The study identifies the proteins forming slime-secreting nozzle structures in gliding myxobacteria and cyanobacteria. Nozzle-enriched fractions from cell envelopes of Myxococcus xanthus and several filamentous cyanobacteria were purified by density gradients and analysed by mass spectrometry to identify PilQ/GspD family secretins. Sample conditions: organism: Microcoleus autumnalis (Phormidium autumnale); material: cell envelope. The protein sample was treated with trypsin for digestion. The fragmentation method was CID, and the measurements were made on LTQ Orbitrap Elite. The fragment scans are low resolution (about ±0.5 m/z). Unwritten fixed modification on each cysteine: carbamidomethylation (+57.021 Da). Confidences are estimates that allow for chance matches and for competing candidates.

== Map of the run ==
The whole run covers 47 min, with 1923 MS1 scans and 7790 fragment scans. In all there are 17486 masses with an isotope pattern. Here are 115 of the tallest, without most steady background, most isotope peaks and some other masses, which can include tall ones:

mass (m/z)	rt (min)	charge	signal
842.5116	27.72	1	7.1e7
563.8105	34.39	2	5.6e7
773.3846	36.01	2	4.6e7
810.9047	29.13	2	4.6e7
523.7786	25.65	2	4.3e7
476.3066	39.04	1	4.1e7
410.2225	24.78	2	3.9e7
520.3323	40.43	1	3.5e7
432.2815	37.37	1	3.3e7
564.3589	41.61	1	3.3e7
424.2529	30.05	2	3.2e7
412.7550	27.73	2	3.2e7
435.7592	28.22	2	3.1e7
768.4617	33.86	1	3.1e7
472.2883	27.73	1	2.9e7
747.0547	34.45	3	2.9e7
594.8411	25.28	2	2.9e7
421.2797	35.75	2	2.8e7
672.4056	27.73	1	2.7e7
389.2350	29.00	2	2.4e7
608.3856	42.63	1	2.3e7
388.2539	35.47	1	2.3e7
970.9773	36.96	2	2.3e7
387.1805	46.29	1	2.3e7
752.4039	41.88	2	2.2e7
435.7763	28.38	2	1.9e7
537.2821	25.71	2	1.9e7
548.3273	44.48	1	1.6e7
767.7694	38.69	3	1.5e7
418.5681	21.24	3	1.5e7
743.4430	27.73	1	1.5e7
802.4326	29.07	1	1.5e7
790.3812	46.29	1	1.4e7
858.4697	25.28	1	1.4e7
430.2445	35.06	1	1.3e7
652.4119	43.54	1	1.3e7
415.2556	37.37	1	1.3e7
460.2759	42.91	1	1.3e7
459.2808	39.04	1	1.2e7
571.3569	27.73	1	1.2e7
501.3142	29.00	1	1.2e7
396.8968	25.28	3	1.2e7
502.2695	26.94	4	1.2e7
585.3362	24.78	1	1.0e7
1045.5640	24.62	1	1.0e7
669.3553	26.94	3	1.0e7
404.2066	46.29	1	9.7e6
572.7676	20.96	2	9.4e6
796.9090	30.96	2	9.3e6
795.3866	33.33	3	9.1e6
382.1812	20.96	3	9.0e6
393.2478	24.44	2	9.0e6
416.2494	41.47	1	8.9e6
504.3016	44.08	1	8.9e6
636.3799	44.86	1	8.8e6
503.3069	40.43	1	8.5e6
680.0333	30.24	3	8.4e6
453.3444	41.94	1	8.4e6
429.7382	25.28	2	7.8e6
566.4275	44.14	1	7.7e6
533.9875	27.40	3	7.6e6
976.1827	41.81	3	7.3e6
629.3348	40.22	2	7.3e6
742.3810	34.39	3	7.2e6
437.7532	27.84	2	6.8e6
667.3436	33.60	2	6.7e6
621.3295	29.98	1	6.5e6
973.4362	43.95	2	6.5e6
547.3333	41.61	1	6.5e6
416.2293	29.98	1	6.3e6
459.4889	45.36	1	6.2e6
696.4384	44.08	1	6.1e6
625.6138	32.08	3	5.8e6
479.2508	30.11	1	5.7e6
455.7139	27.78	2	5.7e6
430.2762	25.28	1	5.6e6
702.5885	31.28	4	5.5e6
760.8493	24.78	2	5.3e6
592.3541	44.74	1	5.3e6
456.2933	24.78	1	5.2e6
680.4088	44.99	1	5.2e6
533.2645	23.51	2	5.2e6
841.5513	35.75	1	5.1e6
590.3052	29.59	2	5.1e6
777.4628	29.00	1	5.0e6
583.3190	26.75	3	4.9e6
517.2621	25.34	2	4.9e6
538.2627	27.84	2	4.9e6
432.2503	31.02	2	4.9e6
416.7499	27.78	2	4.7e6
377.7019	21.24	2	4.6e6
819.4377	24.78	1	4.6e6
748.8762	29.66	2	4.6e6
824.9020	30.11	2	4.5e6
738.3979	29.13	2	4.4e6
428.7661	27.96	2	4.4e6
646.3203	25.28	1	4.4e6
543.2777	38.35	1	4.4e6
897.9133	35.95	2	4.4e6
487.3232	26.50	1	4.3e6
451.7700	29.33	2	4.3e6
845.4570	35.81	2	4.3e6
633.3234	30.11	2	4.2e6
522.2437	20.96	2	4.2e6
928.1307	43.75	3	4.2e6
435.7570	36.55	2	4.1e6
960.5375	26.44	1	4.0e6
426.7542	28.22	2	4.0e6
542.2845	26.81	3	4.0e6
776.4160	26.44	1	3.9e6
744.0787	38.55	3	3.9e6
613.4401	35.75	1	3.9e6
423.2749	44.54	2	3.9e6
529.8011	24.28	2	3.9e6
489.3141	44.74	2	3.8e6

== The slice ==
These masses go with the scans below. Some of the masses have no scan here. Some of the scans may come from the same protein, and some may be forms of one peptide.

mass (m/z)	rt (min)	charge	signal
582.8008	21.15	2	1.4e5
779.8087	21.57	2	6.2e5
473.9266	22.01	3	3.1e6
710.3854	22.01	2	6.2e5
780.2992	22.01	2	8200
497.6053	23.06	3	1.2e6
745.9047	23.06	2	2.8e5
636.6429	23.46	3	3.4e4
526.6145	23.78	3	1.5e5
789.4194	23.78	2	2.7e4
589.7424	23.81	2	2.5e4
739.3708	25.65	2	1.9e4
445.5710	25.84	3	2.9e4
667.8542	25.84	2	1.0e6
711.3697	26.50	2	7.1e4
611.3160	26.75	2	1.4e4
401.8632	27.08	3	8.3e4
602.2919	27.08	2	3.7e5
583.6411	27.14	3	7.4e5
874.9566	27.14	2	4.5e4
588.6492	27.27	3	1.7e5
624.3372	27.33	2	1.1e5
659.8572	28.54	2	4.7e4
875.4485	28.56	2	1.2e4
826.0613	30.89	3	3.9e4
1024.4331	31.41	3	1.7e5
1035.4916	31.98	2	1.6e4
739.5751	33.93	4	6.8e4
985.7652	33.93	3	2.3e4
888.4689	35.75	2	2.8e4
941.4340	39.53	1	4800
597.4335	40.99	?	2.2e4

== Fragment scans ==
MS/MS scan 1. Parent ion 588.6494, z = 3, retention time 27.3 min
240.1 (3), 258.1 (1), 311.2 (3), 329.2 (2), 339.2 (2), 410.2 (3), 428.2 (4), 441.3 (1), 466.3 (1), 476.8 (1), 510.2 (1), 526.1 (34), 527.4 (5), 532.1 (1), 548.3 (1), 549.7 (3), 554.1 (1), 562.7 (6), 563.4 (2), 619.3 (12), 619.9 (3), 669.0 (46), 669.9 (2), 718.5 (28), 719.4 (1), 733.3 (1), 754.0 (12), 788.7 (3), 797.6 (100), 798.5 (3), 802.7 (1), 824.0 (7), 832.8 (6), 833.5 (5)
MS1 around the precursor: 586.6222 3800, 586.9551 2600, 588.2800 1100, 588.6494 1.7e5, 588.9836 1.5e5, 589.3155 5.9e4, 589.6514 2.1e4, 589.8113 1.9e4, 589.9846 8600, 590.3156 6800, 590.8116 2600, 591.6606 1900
First choice: VASAVVIATAGTGAEM(diox)KR, strong
Source protein: Lipoprotein (MXAN_2710, Q1D8U6, Myxococcus xanthus)
Peak assignments: 797.6 y16++, 669.0 y13++, 526.1 y16-H2O+++, 718.5 y14++, 754.0 y15++, 619.3 y12++, 824.0 y17-H2O++, 562.7 y11++, 832.8 y17++, 428.2 b5, 240.1 b3-H2O, 311.2 b4-H2O, 410.2 b5-H2O, 329.2 b4

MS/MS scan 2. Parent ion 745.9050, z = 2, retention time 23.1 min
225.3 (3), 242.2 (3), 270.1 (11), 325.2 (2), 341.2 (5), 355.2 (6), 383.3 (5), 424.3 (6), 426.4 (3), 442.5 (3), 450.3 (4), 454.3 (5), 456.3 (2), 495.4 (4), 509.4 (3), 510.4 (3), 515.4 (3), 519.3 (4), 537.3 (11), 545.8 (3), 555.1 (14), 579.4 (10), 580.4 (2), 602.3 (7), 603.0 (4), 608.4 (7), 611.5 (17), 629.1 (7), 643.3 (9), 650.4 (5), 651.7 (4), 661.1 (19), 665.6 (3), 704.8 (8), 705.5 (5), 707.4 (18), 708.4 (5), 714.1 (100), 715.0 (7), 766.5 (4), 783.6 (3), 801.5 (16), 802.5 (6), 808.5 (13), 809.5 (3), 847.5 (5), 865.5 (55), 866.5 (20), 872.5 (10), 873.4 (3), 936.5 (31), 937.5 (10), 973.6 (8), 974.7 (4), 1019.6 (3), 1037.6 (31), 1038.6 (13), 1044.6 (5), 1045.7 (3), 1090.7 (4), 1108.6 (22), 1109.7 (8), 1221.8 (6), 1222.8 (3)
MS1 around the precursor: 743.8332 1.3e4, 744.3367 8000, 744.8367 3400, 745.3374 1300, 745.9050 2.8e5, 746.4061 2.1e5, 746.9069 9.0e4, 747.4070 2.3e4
First choice: AVVIATAGTGAEM(ox)KR, very strong
Source protein: Lipoprotein (MXAN_2710, Q1D8U6, Myxococcus xanthus)
Peak assignments: 865.5 y8, 1037.6 y10, 936.5 y9, 1108.6 y11, 866.5 y8 isotope, 661.1 y13++, 707.4 y6, 611.5 y12++, 555.1 y11++, 808.5 y7, 1038.6 y10 isotope, 537.3 b6-H2O, 270.1 b3, 937.5 y9 isotope, 579.4 y4, 1109.7 y11 isotope, 608.4 b7-H2O, 1221.8 y12, 454.3 b5, 708.4 y6 isotope, 383.3 b4, 847.5 y8-H2O, 650.4 y5, 450.3 y3, 519.3 y10++, 766.5 b9-H2O, 809.5 y7 isotope, 1019.6 y10-H2O, 1222.8 y12 isotope, 665.6 b8-H2O, 426.4 a5, 242.2 a3, 580.4 y4 isotope

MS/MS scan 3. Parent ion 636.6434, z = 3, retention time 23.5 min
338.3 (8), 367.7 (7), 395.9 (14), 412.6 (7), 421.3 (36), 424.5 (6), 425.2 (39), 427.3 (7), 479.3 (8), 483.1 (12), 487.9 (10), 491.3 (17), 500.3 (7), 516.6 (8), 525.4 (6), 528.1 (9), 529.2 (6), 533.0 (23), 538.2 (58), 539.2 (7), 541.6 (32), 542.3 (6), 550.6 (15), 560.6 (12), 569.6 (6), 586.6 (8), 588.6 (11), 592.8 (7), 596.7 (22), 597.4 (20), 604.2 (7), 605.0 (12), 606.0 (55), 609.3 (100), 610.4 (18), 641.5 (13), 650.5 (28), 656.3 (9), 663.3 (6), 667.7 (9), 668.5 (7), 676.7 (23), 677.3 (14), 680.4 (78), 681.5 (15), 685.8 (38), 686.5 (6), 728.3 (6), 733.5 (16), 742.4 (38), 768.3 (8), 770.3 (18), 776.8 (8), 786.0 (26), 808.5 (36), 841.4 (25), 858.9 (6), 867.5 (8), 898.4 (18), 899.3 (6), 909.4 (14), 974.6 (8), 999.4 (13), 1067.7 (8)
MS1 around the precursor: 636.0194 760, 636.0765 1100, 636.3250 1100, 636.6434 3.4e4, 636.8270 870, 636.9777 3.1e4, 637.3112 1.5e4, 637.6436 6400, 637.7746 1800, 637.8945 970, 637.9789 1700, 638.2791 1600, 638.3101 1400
First choice: GGCRPQNAGTTQAALSYR, very strong
Source protein: Lipoprotein (MXAN_0962, Q1DDQ0, Myxococcus xanthus)
Peak assignments: 609.3 y5, 680.4 y6, 538.2 y4, 606.0 b12-H2O++, 425.2 y3, 742.4 b15++, 685.8 b14++, 808.5 y7, 421.3 b8++, 650.5 b13++, 786.0 b16++, 841.4 b8, 898.4 b9, 770.3 b7, 610.4 y5 isotope, 491.3 b10-H2O++, 733.5 b15-H2O++, 681.5 y6 isotope, 909.4 y8, 641.5 b13-H2O++, 999.4 b10, 656.3 b6, 528.1 b5, 776.8 b16-H2O++, 338.3 y2, 1067.7 y10, 867.5 b17++, 539.2 y4 isotope, 663.3 y6-NH3, 899.3 b9 isotope

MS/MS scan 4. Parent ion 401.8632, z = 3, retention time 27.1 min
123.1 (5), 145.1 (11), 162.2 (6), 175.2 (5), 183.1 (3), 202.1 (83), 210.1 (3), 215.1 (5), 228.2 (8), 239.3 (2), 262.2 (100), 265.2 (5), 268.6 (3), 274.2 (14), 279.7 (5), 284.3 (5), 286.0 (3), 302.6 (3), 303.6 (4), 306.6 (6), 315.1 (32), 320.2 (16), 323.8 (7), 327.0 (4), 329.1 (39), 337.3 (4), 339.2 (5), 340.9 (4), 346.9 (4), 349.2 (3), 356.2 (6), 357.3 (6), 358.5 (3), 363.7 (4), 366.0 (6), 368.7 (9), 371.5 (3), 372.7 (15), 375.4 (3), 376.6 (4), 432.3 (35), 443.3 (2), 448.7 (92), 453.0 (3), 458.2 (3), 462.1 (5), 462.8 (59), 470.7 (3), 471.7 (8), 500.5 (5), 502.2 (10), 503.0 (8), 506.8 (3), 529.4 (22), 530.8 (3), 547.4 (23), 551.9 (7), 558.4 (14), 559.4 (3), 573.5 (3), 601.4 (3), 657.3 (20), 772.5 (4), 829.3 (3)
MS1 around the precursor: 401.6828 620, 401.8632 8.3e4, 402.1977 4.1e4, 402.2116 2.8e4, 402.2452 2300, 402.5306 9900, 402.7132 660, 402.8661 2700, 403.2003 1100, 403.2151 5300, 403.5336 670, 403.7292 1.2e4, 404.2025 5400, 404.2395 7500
First choice: THGFDVDGISR, very strong
Source protein: Lipoprotein (MXAN_0962, Q1DDQ0, Myxococcus xanthus)
Peak assignments: 262.2 y2, 462.8 b9-H2O++, 329.1 b6++, 432.3 y4, 547.4 y5, 529.4 y5-H2O, 657.3 b6, 320.2 b6-H2O++, 372.7 y7-NH3++ or y7-H2O++, 558.4 b5, 274.2 y5++, 471.7 b9++, 323.8 y6++, 551.9 y10++, 357.3 y3-H2O, 279.7 b5++, 175.2 y1, 772.5 b7, 375.4 y3, 829.3 b8, 559.4 b5 isotope, 443.3 b4, 239.3 b2

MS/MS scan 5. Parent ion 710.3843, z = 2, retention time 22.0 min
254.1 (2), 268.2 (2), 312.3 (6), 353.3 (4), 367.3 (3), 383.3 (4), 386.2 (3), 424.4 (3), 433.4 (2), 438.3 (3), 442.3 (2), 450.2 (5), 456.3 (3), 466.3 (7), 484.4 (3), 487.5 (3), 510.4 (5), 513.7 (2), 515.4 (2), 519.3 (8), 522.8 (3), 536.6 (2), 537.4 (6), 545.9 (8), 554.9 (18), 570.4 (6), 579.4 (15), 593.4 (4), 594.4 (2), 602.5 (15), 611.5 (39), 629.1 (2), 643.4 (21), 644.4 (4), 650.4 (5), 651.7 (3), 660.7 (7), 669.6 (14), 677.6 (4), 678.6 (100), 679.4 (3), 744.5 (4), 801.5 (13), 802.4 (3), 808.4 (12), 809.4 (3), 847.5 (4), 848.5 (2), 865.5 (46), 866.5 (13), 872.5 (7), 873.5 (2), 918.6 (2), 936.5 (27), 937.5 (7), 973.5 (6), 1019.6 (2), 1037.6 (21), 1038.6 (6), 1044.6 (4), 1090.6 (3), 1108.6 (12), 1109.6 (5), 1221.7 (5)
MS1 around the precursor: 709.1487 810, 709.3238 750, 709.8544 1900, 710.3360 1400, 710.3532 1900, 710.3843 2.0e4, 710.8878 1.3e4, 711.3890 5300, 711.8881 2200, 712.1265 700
Compared with scan 2, the neutral mass is about 71.04 Da lighter. Shared peaks include scan 2's y8, y9, y10, y10++, y11, y11++, y12 and y12++. Moved by the same mass: scan 2's b4 to 312.3 (b3 here), b5 to 383.3 (b4 here).
First choice: VVIATAGTGAEM(ox)KR, very strong
Source protein: Lipoprotein (MXAN_2710, Q1D8U6, Myxococcus xanthus)
Peak assignments: 865.5 y8, 611.5 y12++, 936.5 y9, 1037.6 y10, 554.9 y11++, 579.4 y4, 602.5 y12-H2O++, 866.5 y8 isotope, 1108.6 y11, 808.4 y7, 519.3 y10++, 937.5 y9 isotope, 466.3 b5-H2O, 1038.6 y10 isotope, 312.3 b3, 537.4 b6-H2O, 650.4 y5, 450.2 y3, 1221.7 y12, 1109.6 y11 isotope, 847.5 y8-H2O, 383.3 b4, 1090.6 y11-H2O, 809.4 y7 isotope, 456.3 a5, 484.4 b5, 1019.6 y10-H2O

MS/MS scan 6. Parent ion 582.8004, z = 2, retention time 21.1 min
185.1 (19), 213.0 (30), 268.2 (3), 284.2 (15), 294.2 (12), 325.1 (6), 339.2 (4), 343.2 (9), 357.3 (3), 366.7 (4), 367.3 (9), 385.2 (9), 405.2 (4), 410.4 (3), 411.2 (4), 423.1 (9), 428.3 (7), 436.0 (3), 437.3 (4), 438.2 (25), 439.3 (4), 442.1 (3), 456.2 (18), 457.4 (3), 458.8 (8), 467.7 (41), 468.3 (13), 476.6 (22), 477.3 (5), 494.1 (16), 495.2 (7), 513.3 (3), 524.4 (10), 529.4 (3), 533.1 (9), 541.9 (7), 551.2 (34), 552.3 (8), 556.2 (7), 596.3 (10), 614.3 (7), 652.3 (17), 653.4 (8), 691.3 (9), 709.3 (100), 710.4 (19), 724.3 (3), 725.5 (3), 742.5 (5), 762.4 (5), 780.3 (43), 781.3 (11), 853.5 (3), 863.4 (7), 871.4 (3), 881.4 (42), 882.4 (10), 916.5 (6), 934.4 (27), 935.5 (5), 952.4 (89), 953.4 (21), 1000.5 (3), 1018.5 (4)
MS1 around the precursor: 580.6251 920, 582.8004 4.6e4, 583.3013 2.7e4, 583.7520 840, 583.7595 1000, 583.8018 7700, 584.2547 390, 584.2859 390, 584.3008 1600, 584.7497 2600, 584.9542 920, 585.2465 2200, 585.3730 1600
First choice: VIATAGTGAEM(ox)K, very strong
Source protein: Lipoprotein (MXAN_2710, Q1D8U6, Myxococcus xanthus)
Peak assignments: 709.3 y7, 952.4 y10, 780.3 y8, 881.4 y9, 467.7 y10-H2O++, 551.2 y5, 213.0 b2, 934.4 y10-H2O, 438.2 b5-H2O, 476.6 y10++, 953.4 y10 isotope, 185.1 a2, 710.4 y7 isotope, 456.2 b5, 652.3 y6, 494.1 y4, 284.2 b3, 294.2 y2, 781.3 y8 isotope, 882.4 y9 isotope, 524.4 y11-H2O++, 596.3 b7-H2O, 367.3 b4-H2O, 533.1 y5-H2O or y11++, 423.1 y3, 691.3 y7-H2O, 385.2 b4, 552.3 y5 isotope, 428.3 a5, 614.3 b7, 863.4 y9-H2O, 762.4 y8-H2O, 742.5 b9, 439.3 b5-H2O isotope, 405.2 y3-H2O, 1018.5 b11, 457.4 b5 isotope, 871.4 b10, 724.3 b9-H2O, 513.3 b6, 853.5 b10-H2O, 357.3 a4, 1000.5 b11-H2O

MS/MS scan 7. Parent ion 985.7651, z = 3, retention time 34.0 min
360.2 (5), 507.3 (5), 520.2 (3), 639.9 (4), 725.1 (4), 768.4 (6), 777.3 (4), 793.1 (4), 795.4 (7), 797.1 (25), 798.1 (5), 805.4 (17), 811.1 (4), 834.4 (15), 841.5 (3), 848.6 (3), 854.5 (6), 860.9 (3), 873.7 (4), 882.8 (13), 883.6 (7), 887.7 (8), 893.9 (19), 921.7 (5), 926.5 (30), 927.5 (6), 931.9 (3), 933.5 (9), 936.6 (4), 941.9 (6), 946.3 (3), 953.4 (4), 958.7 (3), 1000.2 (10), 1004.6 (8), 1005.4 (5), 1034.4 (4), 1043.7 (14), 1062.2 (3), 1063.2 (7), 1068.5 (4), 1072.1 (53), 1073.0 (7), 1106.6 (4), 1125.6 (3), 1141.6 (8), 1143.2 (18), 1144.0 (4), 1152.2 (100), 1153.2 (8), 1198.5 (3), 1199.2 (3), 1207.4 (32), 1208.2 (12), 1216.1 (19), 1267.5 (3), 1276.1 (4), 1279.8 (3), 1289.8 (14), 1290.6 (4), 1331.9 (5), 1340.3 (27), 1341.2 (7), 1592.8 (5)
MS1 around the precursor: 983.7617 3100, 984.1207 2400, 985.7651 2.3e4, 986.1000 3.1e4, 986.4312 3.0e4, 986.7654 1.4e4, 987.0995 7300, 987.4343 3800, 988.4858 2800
First choice: Q(deam)FTFQCGSFSGN(deam)GSGLHHAVGAWDETR, strong; else QFTFQ(deam)CGSFSGN(deam)GSGLHHAVGAWDETR, very weak
Positional isomers that this scan does not fully resolve.
Source protein: a variant or close relative of Lipoprotein (MXAN_2710, Q1D8U6, Myxococcus xanthus)
Peak assignments for the first candidate: 1152.2 y22++, 1072.1 y21++, 1207.4 y23-H2O++ or y23-NH3++, 926.5 y18++, 1340.3 y25++, 797.1 y15++, 1216.1 y23++, 893.9 y25+++, 1143.2 y22-H2O++, 834.4 y7, 1289.8 y24++, 1043.7 y20++, 882.8 y17++, 1000.2 y19++, 933.5 y8, 1004.6 y9, 1141.6 y10, 795.4 b6-H2O, 360.2 b3-H2O, 1592.8 y15, 1005.4 y9 isotope, 639.9 y11++, 725.1 y13++, 777.3 y6, 1276.1 b24++, 520.2 y4, 1125.6 b22++

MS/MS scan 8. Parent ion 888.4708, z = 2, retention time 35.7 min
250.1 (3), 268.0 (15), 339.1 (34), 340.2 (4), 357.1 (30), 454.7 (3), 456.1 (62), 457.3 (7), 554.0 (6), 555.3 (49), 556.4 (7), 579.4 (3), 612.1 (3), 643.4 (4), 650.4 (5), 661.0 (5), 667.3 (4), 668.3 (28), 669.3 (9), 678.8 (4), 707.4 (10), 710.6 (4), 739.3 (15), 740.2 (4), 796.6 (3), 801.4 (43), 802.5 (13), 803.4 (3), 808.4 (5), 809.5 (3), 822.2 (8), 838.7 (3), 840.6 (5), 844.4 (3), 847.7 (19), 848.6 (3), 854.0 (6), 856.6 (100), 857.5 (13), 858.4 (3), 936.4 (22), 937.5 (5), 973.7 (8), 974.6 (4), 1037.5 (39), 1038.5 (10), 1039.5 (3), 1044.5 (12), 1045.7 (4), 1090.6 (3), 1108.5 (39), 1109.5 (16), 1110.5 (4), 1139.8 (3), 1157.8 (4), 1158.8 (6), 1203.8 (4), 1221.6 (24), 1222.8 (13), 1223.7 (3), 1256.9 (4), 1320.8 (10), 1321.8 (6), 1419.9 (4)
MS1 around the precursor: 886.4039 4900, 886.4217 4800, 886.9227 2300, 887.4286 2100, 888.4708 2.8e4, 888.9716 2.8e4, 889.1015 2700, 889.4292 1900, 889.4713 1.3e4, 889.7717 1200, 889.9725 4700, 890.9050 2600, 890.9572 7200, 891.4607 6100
First choice: no confident match

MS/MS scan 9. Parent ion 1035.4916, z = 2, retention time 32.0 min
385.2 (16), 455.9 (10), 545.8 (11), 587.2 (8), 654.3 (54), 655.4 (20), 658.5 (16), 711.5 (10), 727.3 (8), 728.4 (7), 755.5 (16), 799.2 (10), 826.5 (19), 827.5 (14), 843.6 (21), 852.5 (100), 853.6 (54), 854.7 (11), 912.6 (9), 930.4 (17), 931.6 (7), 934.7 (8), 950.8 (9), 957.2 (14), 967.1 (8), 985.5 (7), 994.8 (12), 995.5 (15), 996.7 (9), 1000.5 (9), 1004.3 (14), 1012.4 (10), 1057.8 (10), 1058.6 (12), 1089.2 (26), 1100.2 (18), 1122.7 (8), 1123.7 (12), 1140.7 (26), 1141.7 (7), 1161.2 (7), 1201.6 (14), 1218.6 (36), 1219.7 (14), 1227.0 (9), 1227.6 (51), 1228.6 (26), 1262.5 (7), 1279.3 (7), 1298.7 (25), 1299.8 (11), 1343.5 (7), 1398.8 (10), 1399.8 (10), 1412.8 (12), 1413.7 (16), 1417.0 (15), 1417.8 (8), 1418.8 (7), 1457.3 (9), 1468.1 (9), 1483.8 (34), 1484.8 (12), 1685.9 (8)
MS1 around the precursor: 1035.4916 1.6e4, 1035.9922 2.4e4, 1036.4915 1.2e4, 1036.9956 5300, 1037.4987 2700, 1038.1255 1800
First choice: VAMDAVANASQCPTPGDLPR, very strong
Source protein: Lipoprotein (MXAN_0962, Q1DDQ0, Myxococcus xanthus)
Peak assignments: 852.5 y8, 853.6 y8 isotope, 654.3 y6, 1227.6 y11, 1218.6 b12, 1483.8 y14, 1140.7 y10, 1228.6 y11 isotope, 1298.7 y12, 843.6 b9, 655.4 y6 isotope, 826.5 b9-NH3, 930.4 b10, 385.2 y3, 755.5 y7, 658.5 b7, 995.5 y9-NH3, 1201.6 b12-NH3, 1219.7 b12 isotope, 1412.8 y13, 1058.6 b11, 1484.8 y14 isotope, 1299.8 y12 isotope, 1398.8 b14-H2O, 1012.4 y9, 1399.8 b14-H2O isotope, 996.7 y9-NH3 isotope, 950.8 y18++, 912.6 b10-H2O, 587.2 b6, 1122.7 y10-H2O, 1685.9 b17, 1141.7 y10 isotope, 931.6 b10 isotope

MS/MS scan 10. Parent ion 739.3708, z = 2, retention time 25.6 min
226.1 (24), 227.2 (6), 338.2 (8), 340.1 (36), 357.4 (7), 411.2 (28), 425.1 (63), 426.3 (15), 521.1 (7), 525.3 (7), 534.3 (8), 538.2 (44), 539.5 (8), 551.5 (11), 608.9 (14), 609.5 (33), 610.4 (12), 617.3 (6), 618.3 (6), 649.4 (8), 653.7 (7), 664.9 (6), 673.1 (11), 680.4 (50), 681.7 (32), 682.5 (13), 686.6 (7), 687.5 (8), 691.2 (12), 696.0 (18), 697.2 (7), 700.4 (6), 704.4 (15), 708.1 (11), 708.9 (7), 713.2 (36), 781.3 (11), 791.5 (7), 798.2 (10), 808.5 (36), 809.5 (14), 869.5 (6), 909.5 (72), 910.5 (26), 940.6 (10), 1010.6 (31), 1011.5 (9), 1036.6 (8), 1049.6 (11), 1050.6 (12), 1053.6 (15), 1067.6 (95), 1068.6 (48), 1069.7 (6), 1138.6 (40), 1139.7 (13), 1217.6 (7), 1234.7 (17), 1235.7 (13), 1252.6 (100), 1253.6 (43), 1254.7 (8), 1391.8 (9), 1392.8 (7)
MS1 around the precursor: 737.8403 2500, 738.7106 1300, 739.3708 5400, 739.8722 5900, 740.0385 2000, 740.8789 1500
Against scan 3, the neutral mass is about 430.18 Da lighter. The peaks in common include that scan's y2, y3, y4, y5, y6, y7, y8 and y10. Shifted by that mass: scan 3's b6 to 226.1 (b2 here), b7 to 340.1 (b3 here), b8 to 411.2 (b4 here).
First choice: PQNAGTTQAALSYR, very strong
Source protein: Lipoprotein (MXAN_0962, Q1DDQ0, Myxococcus xanthus)
Peak assignments: 1252.6 y12, 1067.6 y10, 909.5 y8, 425.1 y3, 680.4 y6, 1068.6 y10 isotope, 538.2 y4, 1253.6 y12 isotope, 1138.6 y11, 808.5 y7, 340.1 b3, 609.5 y5, 1010.6 y9, 411.2 b4, 910.5 y8 isotope, 226.1 b2, 1234.7 y12-H2O, 426.3 y3 isotope, 1053.6 b11, 809.5 y7 isotope, 1139.7 y11 isotope, 1235.7 y12-H2O isotope, 1050.6 y10-NH3, 610.4 y5 isotope, 691.2 y13++, 781.3 b8-NH3, 1049.6 y10-H2O, 940.6 b10, 1011.5 y9 isotope, 534.3 y10++, 338.2 y2, 1036.6 b11-NH3, 525.3 y10-H2O++, 791.5 y7-NH3, 869.5 b9

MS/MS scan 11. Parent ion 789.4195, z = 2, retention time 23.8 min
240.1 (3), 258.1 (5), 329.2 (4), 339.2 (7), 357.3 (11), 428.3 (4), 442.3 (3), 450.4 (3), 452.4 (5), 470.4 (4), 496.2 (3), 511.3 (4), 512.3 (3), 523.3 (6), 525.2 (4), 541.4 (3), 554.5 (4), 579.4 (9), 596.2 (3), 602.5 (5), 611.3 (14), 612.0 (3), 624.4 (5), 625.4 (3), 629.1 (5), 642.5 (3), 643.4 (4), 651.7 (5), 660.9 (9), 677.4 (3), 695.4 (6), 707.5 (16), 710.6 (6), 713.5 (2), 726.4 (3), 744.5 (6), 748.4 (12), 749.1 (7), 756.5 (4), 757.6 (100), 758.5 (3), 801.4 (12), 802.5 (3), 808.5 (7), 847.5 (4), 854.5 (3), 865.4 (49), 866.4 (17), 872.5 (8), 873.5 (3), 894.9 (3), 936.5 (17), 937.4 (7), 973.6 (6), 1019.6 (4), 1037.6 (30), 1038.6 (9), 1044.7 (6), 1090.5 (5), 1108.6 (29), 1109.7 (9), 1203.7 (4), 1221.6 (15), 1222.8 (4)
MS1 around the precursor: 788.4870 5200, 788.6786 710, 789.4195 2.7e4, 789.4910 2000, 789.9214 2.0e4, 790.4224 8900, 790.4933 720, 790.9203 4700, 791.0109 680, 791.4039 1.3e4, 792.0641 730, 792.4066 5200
Relative to scan 2, the neutral mass is about 87.03 Da heavier. Recurring here: scan 2's y7, y8, y9, y10, y11, y12, y12++ and y13++. Moved by the same mass: scan 2's b3 to 357.3 (b4 here), b4 to 470.4 (b5 here), b5 to 541.4 (b6 here).
First choice: SAVVIATAGTGAEM(ox)KR, very strong
Source protein: Lipoprotein (MXAN_2710, Q1D8U6, Myxococcus xanthus)
Peak assignments: 865.4 y8, 1037.6 y10, 1108.6 y11, 936.5 y9, 866.4 y8 isotope, 707.5 y6, 1221.6 y12, 611.3 y12++, 357.3 b4, 579.4 y4, 1109.7 y11 isotope, 1038.6 y10 isotope, 660.9 y13++, 808.5 y7, 937.4 y9 isotope, 339.2 b4-H2O, 695.4 b8-H2O, 624.4 b7-H2O, 1090.5 y11-H2O, 452.4 b5-H2O, 258.1 b3, 329.2 a4, 1222.8 y12 isotope, 470.4 b5, 1019.6 y10-H2O, 1203.7 y12-H2O, 847.5 y8-H2O, 642.5 b7, 450.4 y3, 442.3 a5, 541.4 b6, 713.5 b8

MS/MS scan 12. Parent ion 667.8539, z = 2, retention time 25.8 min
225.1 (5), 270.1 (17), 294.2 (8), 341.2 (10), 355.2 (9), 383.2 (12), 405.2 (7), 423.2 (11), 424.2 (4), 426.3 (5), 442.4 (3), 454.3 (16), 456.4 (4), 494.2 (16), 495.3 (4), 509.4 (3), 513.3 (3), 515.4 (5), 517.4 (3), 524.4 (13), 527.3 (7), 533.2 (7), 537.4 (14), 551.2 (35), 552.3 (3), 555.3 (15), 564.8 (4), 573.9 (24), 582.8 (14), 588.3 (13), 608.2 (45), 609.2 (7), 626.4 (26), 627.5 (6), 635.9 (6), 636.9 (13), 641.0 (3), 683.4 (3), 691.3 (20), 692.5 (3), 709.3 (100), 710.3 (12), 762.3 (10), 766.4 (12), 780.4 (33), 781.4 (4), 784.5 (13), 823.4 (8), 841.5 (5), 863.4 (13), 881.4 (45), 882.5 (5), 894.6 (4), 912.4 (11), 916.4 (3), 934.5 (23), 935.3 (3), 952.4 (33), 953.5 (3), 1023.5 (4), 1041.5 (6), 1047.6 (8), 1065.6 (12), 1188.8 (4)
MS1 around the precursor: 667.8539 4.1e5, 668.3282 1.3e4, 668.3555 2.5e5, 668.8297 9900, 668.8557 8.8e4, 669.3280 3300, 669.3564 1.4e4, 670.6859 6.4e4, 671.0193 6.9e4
Compared with scan 2, the neutral mass is about 156.10 Da lighter. Recurring here: that scan's b3, b4 and b5. Moved by the same mass: scan 2's y3 to 294.2 (y2 here), y4 to 423.2 (y3 here), y5 to 494.2 (y4 here), y6 to 551.2 (y5 here), y8 to 709.3 (y7 here).
First choice: AVVIATAGTGAEM(ox)K, very strong
Source protein: Lipoprotein (MXAN_2710, Q1D8U6, Myxococcus xanthus)
Peak assignments: 709.3 y7, 881.4 y9, 551.2 y5, 952.4 y10, 780.4 y8, 626.4 b7, 573.9 y12-H2O++, 934.5 y10-H2O, 691.3 y7-H2O, 270.1 b3, 454.3 b5, 494.2 y4, 555.3 b6, 537.4 b6-H2O, 582.8 y12++, 524.4 y11-H2O++, 863.4 y9-H2O, 784.5 b9, 1065.6 y11, 766.4 b9-H2O, 383.2 b4, 710.3 y7 isotope, 912.4 b11, 423.2 y3, 762.3 y8-H2O, 355.2 a4 or y7++, 1047.6 y11-H2O, 294.2 y2, 823.4 b10-H2O, 527.3 a6, 405.2 y3-H2O, 1041.5 b12, 627.5 b7 isotope, 426.3 a5, 882.5 y9 isotope, 841.5 b10, 1023.5 b12-H2O, 894.6 b11-H2O, 424.2 y3 isotope, 781.4 y8 isotope, 495.3 y4 isotope, 683.4 b8, 953.5 y10 isotope, 552.3 y5 isotope, 692.5 y7-H2O isotope

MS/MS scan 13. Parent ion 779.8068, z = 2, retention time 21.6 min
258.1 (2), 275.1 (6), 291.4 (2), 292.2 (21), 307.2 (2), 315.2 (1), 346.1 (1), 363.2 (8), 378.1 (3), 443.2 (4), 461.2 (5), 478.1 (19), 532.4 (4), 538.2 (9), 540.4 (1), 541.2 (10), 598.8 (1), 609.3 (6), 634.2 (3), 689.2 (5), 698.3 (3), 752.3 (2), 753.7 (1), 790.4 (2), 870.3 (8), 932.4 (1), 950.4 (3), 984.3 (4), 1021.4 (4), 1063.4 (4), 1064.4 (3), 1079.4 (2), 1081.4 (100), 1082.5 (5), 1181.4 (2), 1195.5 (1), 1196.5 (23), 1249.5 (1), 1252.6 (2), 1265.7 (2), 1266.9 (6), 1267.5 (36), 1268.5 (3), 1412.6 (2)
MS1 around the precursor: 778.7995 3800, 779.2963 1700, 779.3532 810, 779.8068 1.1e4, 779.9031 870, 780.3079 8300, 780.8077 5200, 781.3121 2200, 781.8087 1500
First choice: YQADPNTCACACK, very strong
Source protein: Lipoprotein (MXAN_0962, Q1DDQ0, Myxococcus xanthus)
Peak assignments: 1081.4 y9, 1267.5 y11, 1196.5 y10, 292.2 b2, 478.1 b4, 541.2 y9++, 538.2 y4, 363.2 b3, 870.3 y7, 609.3 y5, 275.1 b2-NH3, 461.2 b4-NH3, 689.2 b6, 1082.5 y9 isotope, 1063.4 y9-H2O, 984.3 y8, 1021.4 b9, 378.1 y3, 1268.5 y11 isotope, 698.3 y12++, 950.4 b8, 634.2 y11++, 752.3 y6-NH3, 307.2 y2, 1181.4 b10, 790.4 b7, 1412.6 b12, 346.1 b3-NH3

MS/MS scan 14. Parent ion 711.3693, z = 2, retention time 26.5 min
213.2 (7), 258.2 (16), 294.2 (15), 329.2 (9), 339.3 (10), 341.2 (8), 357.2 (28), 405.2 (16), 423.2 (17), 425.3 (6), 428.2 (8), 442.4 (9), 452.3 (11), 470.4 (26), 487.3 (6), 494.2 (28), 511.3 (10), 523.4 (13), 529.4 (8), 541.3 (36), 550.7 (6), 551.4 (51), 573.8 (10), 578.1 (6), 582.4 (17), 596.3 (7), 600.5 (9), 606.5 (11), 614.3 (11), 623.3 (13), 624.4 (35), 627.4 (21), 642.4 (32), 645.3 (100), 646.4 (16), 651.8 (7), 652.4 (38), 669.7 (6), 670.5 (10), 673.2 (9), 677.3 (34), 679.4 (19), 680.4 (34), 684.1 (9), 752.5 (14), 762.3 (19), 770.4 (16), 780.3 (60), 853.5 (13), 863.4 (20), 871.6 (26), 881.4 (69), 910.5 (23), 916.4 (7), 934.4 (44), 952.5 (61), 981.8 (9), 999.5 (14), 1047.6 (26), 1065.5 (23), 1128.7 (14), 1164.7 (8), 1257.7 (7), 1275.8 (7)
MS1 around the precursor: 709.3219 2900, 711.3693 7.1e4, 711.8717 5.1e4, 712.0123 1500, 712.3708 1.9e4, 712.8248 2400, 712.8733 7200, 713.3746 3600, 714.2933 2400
Against scan 12, the neutral mass is about 87.03 Da heavier. The peaks in common include scan 12's y2, y3, y4, y5, y8, y9, y10 and y11. Moved by the same mass: that scan's b3 to 357.2 (b4 here), b4 to 470.4 (b5 here), b5 to 541.3 (b6 here), b6 to 642.4 (b7 here), b8 to 770.4 (b9 here).
First choice: SAVVIATAGTGAEM(ox)K, very strong
Source protein: Lipoprotein (MXAN_2710, Q1D8U6, Myxococcus xanthus)
Peak assignments: 881.4 y9, 952.5 y10, 780.3 y8, 551.4 y5, 652.4 y6, 541.3 b6, 624.4 b7-H2O, 642.4 b7, 494.2 y4, 357.2 b4, 871.6 b10, 470.4 b5, 910.5 b11-H2O, 1065.5 y11, 863.4 y9-H2O, 423.2 y3, 770.4 b9, 258.2 b3, 405.2 y3-H2O, 294.2 y2, 1128.7 b13, 752.5 b9-H2O, 999.5 b12, 523.4 b6-H2O, 853.5 b10-H2O, 452.3 b5-H2O, 339.3 b4-H2O, 442.4 a5, 329.2 a4, 1164.7 y12, 1257.7 b14-H2O, 1275.8 b14

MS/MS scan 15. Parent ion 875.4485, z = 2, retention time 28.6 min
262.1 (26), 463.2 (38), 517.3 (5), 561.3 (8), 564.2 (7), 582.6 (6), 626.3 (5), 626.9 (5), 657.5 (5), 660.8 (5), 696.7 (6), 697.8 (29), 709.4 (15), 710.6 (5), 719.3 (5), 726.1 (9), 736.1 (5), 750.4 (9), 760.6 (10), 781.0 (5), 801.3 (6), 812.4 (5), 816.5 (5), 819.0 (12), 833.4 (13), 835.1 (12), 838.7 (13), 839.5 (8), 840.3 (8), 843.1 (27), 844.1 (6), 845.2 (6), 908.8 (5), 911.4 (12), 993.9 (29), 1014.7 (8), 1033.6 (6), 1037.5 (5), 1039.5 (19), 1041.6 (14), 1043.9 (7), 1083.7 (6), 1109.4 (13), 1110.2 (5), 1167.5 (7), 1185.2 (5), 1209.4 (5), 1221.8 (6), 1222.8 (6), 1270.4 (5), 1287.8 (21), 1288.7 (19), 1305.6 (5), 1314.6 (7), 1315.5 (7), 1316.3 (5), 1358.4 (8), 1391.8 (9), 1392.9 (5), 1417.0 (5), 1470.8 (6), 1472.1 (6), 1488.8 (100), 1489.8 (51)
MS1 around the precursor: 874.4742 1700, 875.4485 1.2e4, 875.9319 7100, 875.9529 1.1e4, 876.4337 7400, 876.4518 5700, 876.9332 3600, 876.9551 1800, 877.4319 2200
First choice: RAVSPVVSFAGTN(deam)SNSR, very weak; else RAVSPVVSFAGTNSN(deam)SR, very weak
Positional isomers that this scan does not fully resolve.
Source protein: Lipoprotein (MXAN_2710, Q1D8U6, Myxococcus xanthus), if the peptide is right
Peak assignments for the first candidate: 1488.8 b15, 1489.8 b15 isotope, 463.2 y4, 262.1 y2, 1287.8 b13, 1288.7 b13 isotope, 709.4 b7, 1041.6 y10, 1014.7 b10, 561.3 y5-NH3, 1221.8 y12-H2O, 1470.8 b15-H2O, 710.6 b7 isotope, 719.3 y7-NH3

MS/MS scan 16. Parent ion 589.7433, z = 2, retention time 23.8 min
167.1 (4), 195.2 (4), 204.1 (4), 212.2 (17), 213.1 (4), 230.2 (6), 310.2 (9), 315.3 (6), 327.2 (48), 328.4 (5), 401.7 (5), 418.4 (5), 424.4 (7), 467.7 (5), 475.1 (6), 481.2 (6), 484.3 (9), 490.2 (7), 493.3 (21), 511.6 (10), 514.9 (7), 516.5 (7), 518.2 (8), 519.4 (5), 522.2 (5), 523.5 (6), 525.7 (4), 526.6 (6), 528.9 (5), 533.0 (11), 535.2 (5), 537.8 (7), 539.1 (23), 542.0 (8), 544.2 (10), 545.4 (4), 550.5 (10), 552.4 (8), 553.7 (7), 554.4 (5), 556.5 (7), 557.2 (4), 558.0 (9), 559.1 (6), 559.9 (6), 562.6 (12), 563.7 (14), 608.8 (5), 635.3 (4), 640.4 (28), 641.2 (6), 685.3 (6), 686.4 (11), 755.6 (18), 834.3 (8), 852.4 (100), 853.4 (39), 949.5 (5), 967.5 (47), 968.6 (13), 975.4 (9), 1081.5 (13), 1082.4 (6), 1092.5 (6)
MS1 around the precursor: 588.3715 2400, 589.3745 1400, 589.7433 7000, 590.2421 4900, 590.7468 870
First choice: PNDPDFCEGK, very strong
Source protein: Lipoprotein (MXAN_0962, Q1DDQ0, Myxococcus xanthus)
Peak assignments: 852.4 y7, 327.2 b3, 967.5 y8, 853.4 y7 isotope, 640.4 y5, 539.1 b5, 493.3 y4, 755.6 y6, 212.2 b2, 968.6 y8 isotope, 1081.5 y9, 686.4 b6, 310.2 b3-NH3, 975.4 b8, 484.3 y8++, 641.2 y5 isotope, 1082.4 y9 isotope, 315.3 y3-H2O, 522.2 b5-NH3, 949.5 y8-H2O, 195.2 b2-NH3, 204.1 y2

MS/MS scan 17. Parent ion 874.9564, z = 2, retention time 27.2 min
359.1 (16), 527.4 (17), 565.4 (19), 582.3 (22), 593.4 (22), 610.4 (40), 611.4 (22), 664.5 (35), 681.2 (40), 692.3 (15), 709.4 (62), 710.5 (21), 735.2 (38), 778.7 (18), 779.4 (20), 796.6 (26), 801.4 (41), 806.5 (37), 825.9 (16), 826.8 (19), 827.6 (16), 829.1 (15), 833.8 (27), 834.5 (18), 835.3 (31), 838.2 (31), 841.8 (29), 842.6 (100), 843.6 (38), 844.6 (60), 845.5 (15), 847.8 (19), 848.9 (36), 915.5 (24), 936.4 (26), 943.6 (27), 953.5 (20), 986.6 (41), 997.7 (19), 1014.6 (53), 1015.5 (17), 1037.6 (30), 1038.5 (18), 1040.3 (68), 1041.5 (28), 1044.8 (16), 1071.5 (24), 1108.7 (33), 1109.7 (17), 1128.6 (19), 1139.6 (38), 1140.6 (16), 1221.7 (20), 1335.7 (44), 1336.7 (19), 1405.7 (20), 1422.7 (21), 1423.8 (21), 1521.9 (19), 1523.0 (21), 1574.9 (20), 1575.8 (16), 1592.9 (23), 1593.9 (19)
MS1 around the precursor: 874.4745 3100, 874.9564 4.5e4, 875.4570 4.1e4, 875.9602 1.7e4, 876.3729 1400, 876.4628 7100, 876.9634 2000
First choice: RAVSPVVSFAGTNSNSR, very strong
Source protein: Lipoprotein (MXAN_2710, Q1D8U6, Myxococcus xanthus)
Peak assignments: 1040.3 y10, 709.4 b7, 1014.6 b10, 1335.7 y13, 610.4 b6, 735.2 y7, 1139.6 y11, 806.5 y8, 1041.5 y10 isotope, 943.6 b9, 796.6 b8, 936.4 y9-NH3, 1071.5 b11, 1592.9 y16, 582.3 a6, 593.4 b6-NH3, 1422.7 y14, 710.5 b7 isotope, 1523.0 y15 isotope, 1423.8 y14 isotope, 1221.7 y12-NH3, 779.4 b8-NH3, 953.5 y9, 1405.7 y14-NH3, 1574.9 b16, 1593.9 y16 isotope, 1521.9 y15, 1336.7 y13 isotope, 1015.5 b10 isotope, 1575.8 b16 isotope, 1140.6 y11 isotope, 692.3 b7-NH3

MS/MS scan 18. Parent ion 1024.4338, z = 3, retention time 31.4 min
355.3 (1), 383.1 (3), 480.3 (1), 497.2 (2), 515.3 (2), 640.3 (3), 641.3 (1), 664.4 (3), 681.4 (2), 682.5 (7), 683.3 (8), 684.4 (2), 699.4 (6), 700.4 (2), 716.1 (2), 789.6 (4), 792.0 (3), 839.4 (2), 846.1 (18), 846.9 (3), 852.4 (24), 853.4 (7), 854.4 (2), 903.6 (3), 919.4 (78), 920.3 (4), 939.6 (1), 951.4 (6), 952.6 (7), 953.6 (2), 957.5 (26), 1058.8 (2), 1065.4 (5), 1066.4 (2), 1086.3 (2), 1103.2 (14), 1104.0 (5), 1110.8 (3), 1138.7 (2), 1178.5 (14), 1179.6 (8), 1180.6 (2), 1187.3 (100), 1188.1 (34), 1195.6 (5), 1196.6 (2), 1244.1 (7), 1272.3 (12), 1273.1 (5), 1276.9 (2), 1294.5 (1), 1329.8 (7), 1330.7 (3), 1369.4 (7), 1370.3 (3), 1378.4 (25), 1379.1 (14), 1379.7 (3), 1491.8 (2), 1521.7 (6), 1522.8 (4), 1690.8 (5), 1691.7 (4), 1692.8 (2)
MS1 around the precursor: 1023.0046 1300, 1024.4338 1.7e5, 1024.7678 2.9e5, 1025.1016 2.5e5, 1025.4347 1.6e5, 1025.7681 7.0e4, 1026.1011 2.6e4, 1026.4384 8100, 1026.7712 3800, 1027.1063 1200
First choice: TTNPN(deam)GIPAPCAADPYHDPNDPDFCEGK, weak; else TTNPNGIPAPCAADPYHDPN(deam)DPDFCEGK, very weak
Positional isomers that this scan does not fully resolve.
Source protein: Lipoprotein (MXAN_0962, Q1DDQ0, Myxococcus xanthus), if the peptide is right
Peak assignments for the first candidate: 1187.3 y21++, 919.4 y25+++, 957.5 y26+++, 1378.4 y25++, 852.4 y7, 846.1 y14++, 1103.2 y19++, 1178.5 y10, 1272.3 y23++, 1179.6 y10 isotope, 1329.8 y24++, 853.4 y7 isotope, 699.4 b7, 1195.6 b12, 1690.8 y14, 1691.7 y14 isotope, 640.3 y5, 903.6 y15++, 1110.8 b21++, 700.4 b7 isotope, 1138.7 y20++, 1196.6 b12 isotope, 641.3 y5 isotope

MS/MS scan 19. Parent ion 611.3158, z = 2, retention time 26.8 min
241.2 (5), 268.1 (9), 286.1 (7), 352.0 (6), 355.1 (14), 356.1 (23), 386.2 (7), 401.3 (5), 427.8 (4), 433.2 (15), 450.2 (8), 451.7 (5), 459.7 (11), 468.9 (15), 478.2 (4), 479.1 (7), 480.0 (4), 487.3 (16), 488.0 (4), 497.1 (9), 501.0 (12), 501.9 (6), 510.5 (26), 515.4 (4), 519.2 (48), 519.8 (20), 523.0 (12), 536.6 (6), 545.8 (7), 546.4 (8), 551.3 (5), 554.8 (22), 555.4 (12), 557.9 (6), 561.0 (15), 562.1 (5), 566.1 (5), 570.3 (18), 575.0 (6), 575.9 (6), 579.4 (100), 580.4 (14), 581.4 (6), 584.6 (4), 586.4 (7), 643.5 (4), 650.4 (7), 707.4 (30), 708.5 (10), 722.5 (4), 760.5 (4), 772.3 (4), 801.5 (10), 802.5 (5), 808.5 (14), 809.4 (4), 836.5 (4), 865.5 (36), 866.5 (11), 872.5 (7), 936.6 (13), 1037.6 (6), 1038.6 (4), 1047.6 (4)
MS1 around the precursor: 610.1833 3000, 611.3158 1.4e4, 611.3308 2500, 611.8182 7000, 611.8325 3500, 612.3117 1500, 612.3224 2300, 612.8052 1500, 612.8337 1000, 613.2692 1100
Compared with scan 5, this peptide measures about 198.14 Da lighter. Shared peaks include scan 5's y4, y5, y7, y8, y9, y10, y10++ and y11++.
First choice: IATAGTGAEM(ox)KR, very strong
Source protein: Lipoprotein (MXAN_2710, Q1D8U6, Myxococcus xanthus)
Peak assignments: 579.4 y4, 519.2 y10++, 865.5 y8, 707.4 y6, 510.5 y10-H2O++, 554.8 y11++, 468.9 y9++, 433.2 y8++ or y3-NH3, 808.5 y7, 580.4 y4 isotope, 936.6 y9, 866.5 y8 isotope, 708.5 y6 isotope, 268.1 b3-H2O, 450.2 y3, 650.4 y5, 386.2 a5, 1037.6 y10, 643.5 b8, 1047.6 b11, 809.4 y7 isotope, 1038.6 y10 isotope, 772.3 b9, 515.4 b6

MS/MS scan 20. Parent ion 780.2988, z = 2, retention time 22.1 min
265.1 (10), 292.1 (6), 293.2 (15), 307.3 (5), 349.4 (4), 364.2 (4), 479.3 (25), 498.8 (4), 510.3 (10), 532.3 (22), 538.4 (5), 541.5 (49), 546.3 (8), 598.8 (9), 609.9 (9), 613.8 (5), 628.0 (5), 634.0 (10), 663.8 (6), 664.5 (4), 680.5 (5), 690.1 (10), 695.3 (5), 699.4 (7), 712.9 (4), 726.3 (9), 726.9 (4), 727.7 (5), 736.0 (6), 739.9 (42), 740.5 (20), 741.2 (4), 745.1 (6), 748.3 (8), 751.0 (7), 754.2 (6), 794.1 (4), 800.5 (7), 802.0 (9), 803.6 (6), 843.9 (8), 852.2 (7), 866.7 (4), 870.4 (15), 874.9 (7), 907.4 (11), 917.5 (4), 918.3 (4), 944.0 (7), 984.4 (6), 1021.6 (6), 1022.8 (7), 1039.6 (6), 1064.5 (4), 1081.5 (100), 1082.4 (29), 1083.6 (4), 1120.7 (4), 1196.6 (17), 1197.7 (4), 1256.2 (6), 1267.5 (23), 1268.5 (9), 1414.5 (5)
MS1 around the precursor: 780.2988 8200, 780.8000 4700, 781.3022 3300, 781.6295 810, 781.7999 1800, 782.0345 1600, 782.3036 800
Relative to scan 13, the neutral mass is about 0.98 Da heavier. Recurring here: that scan's y2, y4, y7, y8, y9, y9++, y10 and y11.
First choice: YQ(deam)ADPNTCACACK, very strong
Source protein: Lipoprotein (MXAN_0962, Q1DDQ0, Myxococcus xanthus)
Peak assignments: 1081.5 y9, 541.5 y9++, 1082.4 y9 isotope, 479.3 b4, 1267.5 y11, 532.3 y9-H2O++, 1196.6 y10, 870.4 y7, 293.2 b2, 265.1 a2, 1268.5 y11 isotope, 598.8 y10++, 984.4 y8, 307.3 y2, 538.4 y4, 1197.7 y10 isotope, 364.2 b3, 1064.5 y9-NH3

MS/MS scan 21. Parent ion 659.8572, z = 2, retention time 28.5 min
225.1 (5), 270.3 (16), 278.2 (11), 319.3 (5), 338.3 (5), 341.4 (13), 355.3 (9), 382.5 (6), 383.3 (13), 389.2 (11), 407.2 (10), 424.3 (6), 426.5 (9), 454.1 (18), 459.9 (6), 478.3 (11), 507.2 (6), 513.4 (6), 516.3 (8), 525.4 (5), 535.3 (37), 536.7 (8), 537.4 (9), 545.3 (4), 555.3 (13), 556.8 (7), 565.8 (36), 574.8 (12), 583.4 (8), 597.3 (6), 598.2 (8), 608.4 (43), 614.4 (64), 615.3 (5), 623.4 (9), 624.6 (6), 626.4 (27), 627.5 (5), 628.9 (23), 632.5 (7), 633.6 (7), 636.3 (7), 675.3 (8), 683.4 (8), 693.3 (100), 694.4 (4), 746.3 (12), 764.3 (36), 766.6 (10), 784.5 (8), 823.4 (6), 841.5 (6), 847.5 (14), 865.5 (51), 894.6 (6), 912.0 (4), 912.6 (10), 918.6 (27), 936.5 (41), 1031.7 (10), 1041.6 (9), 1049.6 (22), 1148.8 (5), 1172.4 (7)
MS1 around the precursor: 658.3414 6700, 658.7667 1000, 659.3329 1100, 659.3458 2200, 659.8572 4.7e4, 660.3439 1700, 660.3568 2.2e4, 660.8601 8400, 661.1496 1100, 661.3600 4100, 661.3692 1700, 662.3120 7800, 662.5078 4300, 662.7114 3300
Relative to scan 12, this peptide measures about 15.99 Da lighter. Recurring here: scan 12's b4, b6, b7, b8, b9, b10, b11 and b12. Moved by the same mass: that scan's y2 to 278.2, y3 to 407.2, y4 to 478.3, y5 to 535.3, y7 to 693.3.
First choice: AVVIATAGTGAEMK, very strong
Source protein: Lipoprotein (MXAN_2710, Q1D8U6, Myxococcus xanthus)
Peak assignments: 693.3 y7, 865.5 y9, 608.4 b7-H2O, 936.5 y10, 535.3 y5, 764.3 y8, 565.8 y12-H2O++, 626.4 b7, 918.6 y10-H2O, 1049.6 y11, 270.3 b3, 847.5 y9-H2O, 555.3 b6, 383.3 b4, 574.8 y12++, 746.3 y8-H2O, 389.2 y3-H2O, 278.2 y2, 478.3 y4, 912.6 b11, 407.2 y3, 355.3 a4, 537.4 b6-H2O, 1041.6 b12, 516.3 y11-H2O++, 784.5 b9, 675.3 y7-H2O, 683.4 b8, 636.3 y6, 894.6 b11-H2O, 841.5 b10, 823.4 b10-H2O, 525.4 y11++, 627.5 b7 isotope, 694.4 y7 isotope

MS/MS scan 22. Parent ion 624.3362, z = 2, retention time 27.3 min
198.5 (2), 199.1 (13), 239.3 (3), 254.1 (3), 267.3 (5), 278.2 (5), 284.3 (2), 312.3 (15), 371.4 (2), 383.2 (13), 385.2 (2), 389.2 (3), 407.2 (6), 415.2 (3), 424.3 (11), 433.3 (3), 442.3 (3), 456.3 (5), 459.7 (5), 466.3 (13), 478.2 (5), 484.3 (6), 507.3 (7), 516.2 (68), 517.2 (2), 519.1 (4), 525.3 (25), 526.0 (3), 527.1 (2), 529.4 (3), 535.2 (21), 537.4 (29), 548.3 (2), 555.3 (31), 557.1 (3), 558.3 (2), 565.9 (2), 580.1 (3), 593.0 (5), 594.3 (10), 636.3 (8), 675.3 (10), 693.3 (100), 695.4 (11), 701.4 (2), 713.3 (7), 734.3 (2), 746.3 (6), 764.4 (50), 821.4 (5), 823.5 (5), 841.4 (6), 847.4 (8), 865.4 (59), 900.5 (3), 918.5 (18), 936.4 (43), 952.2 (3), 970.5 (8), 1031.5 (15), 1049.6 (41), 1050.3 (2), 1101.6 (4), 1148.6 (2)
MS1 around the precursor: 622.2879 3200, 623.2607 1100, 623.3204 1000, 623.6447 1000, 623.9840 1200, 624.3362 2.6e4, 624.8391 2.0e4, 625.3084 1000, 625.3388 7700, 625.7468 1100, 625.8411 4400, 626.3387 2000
Against scan 21, this peptide measures about 71.04 Da lighter. Recurring here: scan 21's y5, y6, y7, y8, y9, y10, y11 and y11++. Moved by the same mass: scan 21's b3 to 199.1 (b2 here), b4 to 312.3 (b3 here), b6 to 484.3 (b5 here), b7 to 555.3 (b6 here), b9 to 713.3 (b8 here).
First choice: VVIATAGTGAEMK, very strong
Source protein: Lipoprotein (MXAN_2710, Q1D8U6, Myxococcus xanthus)
Peak assignments: 693.3 y7, 516.2 y11-H2O++, 865.4 y9, 764.4 y8, 936.4 y10, 1049.6 y11, 555.3 b6, 537.4 b6-H2O, 525.3 y11++, 535.2 y5, 918.5 y10-H2O, 312.3 b3, 1031.5 y11-H2O, 383.2 b4, 199.1 b2, 466.3 b5-H2O, 424.3 y9-H2O++, 695.4 b8-H2O, 675.3 y7-H2O, 594.3 b7-H2O, 970.5 b11, 847.4 y9-H2O, 636.3 y6, 713.3 b8, 484.3 b5, 407.2 y3, 841.4 b10, 746.3 y8-H2O, 278.2 y2, 478.2 y4, 823.5 b10-H2O, 456.3 a5, 1101.6 b12, 389.2 y3-H2O, 433.3 y9++, 1148.6 y12, 284.3 a3

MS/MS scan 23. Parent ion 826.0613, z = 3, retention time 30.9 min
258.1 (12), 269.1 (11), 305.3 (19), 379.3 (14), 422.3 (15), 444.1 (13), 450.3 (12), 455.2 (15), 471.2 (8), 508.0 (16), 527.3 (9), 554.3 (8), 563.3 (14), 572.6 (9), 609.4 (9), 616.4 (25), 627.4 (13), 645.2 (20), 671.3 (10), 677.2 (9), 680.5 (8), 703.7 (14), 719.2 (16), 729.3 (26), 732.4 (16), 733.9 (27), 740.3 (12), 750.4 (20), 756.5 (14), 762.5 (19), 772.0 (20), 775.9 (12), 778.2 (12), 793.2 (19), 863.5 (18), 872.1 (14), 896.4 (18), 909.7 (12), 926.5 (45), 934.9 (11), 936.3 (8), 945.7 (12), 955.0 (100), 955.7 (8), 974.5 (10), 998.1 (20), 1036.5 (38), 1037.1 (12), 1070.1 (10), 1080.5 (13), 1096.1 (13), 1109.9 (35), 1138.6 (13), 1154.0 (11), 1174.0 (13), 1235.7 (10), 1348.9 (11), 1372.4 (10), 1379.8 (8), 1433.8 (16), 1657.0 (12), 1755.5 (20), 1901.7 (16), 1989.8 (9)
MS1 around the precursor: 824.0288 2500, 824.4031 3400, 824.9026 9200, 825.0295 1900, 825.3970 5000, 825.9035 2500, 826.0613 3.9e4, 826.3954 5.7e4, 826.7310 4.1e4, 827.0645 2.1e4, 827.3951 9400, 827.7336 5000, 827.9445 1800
Relative to scan 3, this peptide measures about 568.25 Da heavier. Recurring here: scan 3's y5 and y6. Shifted by that mass, divided by the ion's charge: that scan's b13++ to 934.9 (b18++ here), b16++ to 1070.1 (b21++ here).
First choice: AVSFYGGCRPQN(deam)AGTTQAALSYR, moderate; else AVSFYGGCRPQ(deam)NAGTTQAALSYR, very weak
Positional isomers that this scan does not fully resolve.
Source protein: Lipoprotein (MXAN_0962, Q1DDQ0, Myxococcus xanthus)
Peak assignments for the first candidate: 955.0 y18++, 926.5 y17++, 1036.5 y19++, 1109.9 y20++, 733.9 b14++, 305.3 y5++, 455.2 y8++, 1138.6 y11, 627.4 y12++, 258.1 b3, 740.3 y14++ or y20+++, 1154.0 y21++, 934.9 b18++, 1070.1 b21++, 609.4 y5, 680.5 y6

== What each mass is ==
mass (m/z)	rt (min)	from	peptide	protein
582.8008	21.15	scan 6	VIATAGTGAEM(ox)K	Lipoprotein (Q1D8U6)
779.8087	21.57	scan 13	YQADPNTCACACK	Lipoprotein (Q1DDQ0)
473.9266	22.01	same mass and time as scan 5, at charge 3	VVIATAGTGAEM(ox)KR	Lipoprotein (Q1D8U6)
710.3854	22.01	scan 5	VVIATAGTGAEM(ox)KR	Lipoprotein (Q1D8U6)
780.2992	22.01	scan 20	YQ(deam)ADPNTCACACK	Lipoprotein (Q1DDQ0)
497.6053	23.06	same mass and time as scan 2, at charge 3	AVVIATAGTGAEM(ox)KR	Lipoprotein (Q1D8U6)
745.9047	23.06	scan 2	AVVIATAGTGAEM(ox)KR	Lipoprotein (Q1D8U6)
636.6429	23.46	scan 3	GGCRPQNAGTTQAALSYR	Lipoprotein (Q1DDQ0)
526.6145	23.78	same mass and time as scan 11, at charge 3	SAVVIATAGTGAEM(ox)KR	Lipoprotein (Q1D8U6)
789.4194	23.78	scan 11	SAVVIATAGTGAEM(ox)KR	Lipoprotein (Q1D8U6)
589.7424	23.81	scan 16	PNDPDFCEGK	Lipoprotein (Q1DDQ0)
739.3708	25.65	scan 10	PQNAGTTQAALSYR	Lipoprotein (Q1DDQ0)
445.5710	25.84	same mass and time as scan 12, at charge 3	AVVIATAGTGAEM(ox)K	Lipoprotein (Q1D8U6)
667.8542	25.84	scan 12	AVVIATAGTGAEM(ox)K	Lipoprotein (Q1D8U6)
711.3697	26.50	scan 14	SAVVIATAGTGAEM(ox)K	Lipoprotein (Q1D8U6)
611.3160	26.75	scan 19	IATAGTGAEM(ox)KR	Lipoprotein (Q1D8U6)
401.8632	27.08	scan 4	THGFDVDGISR	Lipoprotein (Q1DDQ0)
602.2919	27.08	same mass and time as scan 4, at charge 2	THGFDVDGISR	Lipoprotein (Q1DDQ0)
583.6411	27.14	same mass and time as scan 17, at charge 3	RAVSPVVSFAGTNSNSR	Lipoprotein (Q1D8U6)
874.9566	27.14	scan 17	RAVSPVVSFAGTNSNSR	Lipoprotein (Q1D8U6)
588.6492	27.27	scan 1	VASAVVIATAGTGAEM(diox)KR	Lipoprotein (Q1D8U6)
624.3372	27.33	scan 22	VVIATAGTGAEMK	Lipoprotein (Q1D8U6)
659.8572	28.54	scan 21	AVVIATAGTGAEMK	Lipoprotein (Q1D8U6)
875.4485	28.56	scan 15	RAVSPVVSFAGTN(deam)SNSR (only a guess)	Lipoprotein (Q1D8U6), if the peptide is right
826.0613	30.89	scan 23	AVSFYGGCRPQN(deam)AGTTQAALSYR (site uncertain)	Lipoprotein (Q1DDQ0)
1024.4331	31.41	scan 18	TTNPN(deam)GIPAPCAADPYHDPNDPDFCEGK (uncertain)	Lipoprotein (Q1DDQ0), if the peptide is right
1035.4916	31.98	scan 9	VAMDAVANASQCPTPGDLPR	Lipoprotein (Q1DDQ0)
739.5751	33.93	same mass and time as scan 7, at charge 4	Q(deam)FTFQCGSFSGN(deam)GSGLHHAVGAWDETR (site uncertain)	a variant or close relative of Lipoprotein (Q1D8U6)
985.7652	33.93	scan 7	Q(deam)FTFQCGSFSGN(deam)GSGLHHAVGAWDETR (site uncertain)	a variant or close relative of Lipoprotein (Q1D8U6)
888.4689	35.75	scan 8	unlabelled	-
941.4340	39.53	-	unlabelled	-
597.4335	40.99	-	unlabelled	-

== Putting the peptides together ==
- Scans 1, 2, 5, 6, 7, 11, 12, 14, 17, 19, 21 and 22: 11 peptides of Lipoprotein (MXAN_2710, Q1D8U6, Myxococcus xanthus) or of its close relatives. Scan 15 may belong here too.
- Scans 3, 4, 9, 10, 13, 16, 20 and 23: 7 peptides of Lipoprotein (MXAN_0962, Q1DDQ0, Myxococcus xanthus). These scans cover residues 914-933, 936-969, 993-1002 and 1094-1106 of its 1130 residues. Scan 18 may belong here too.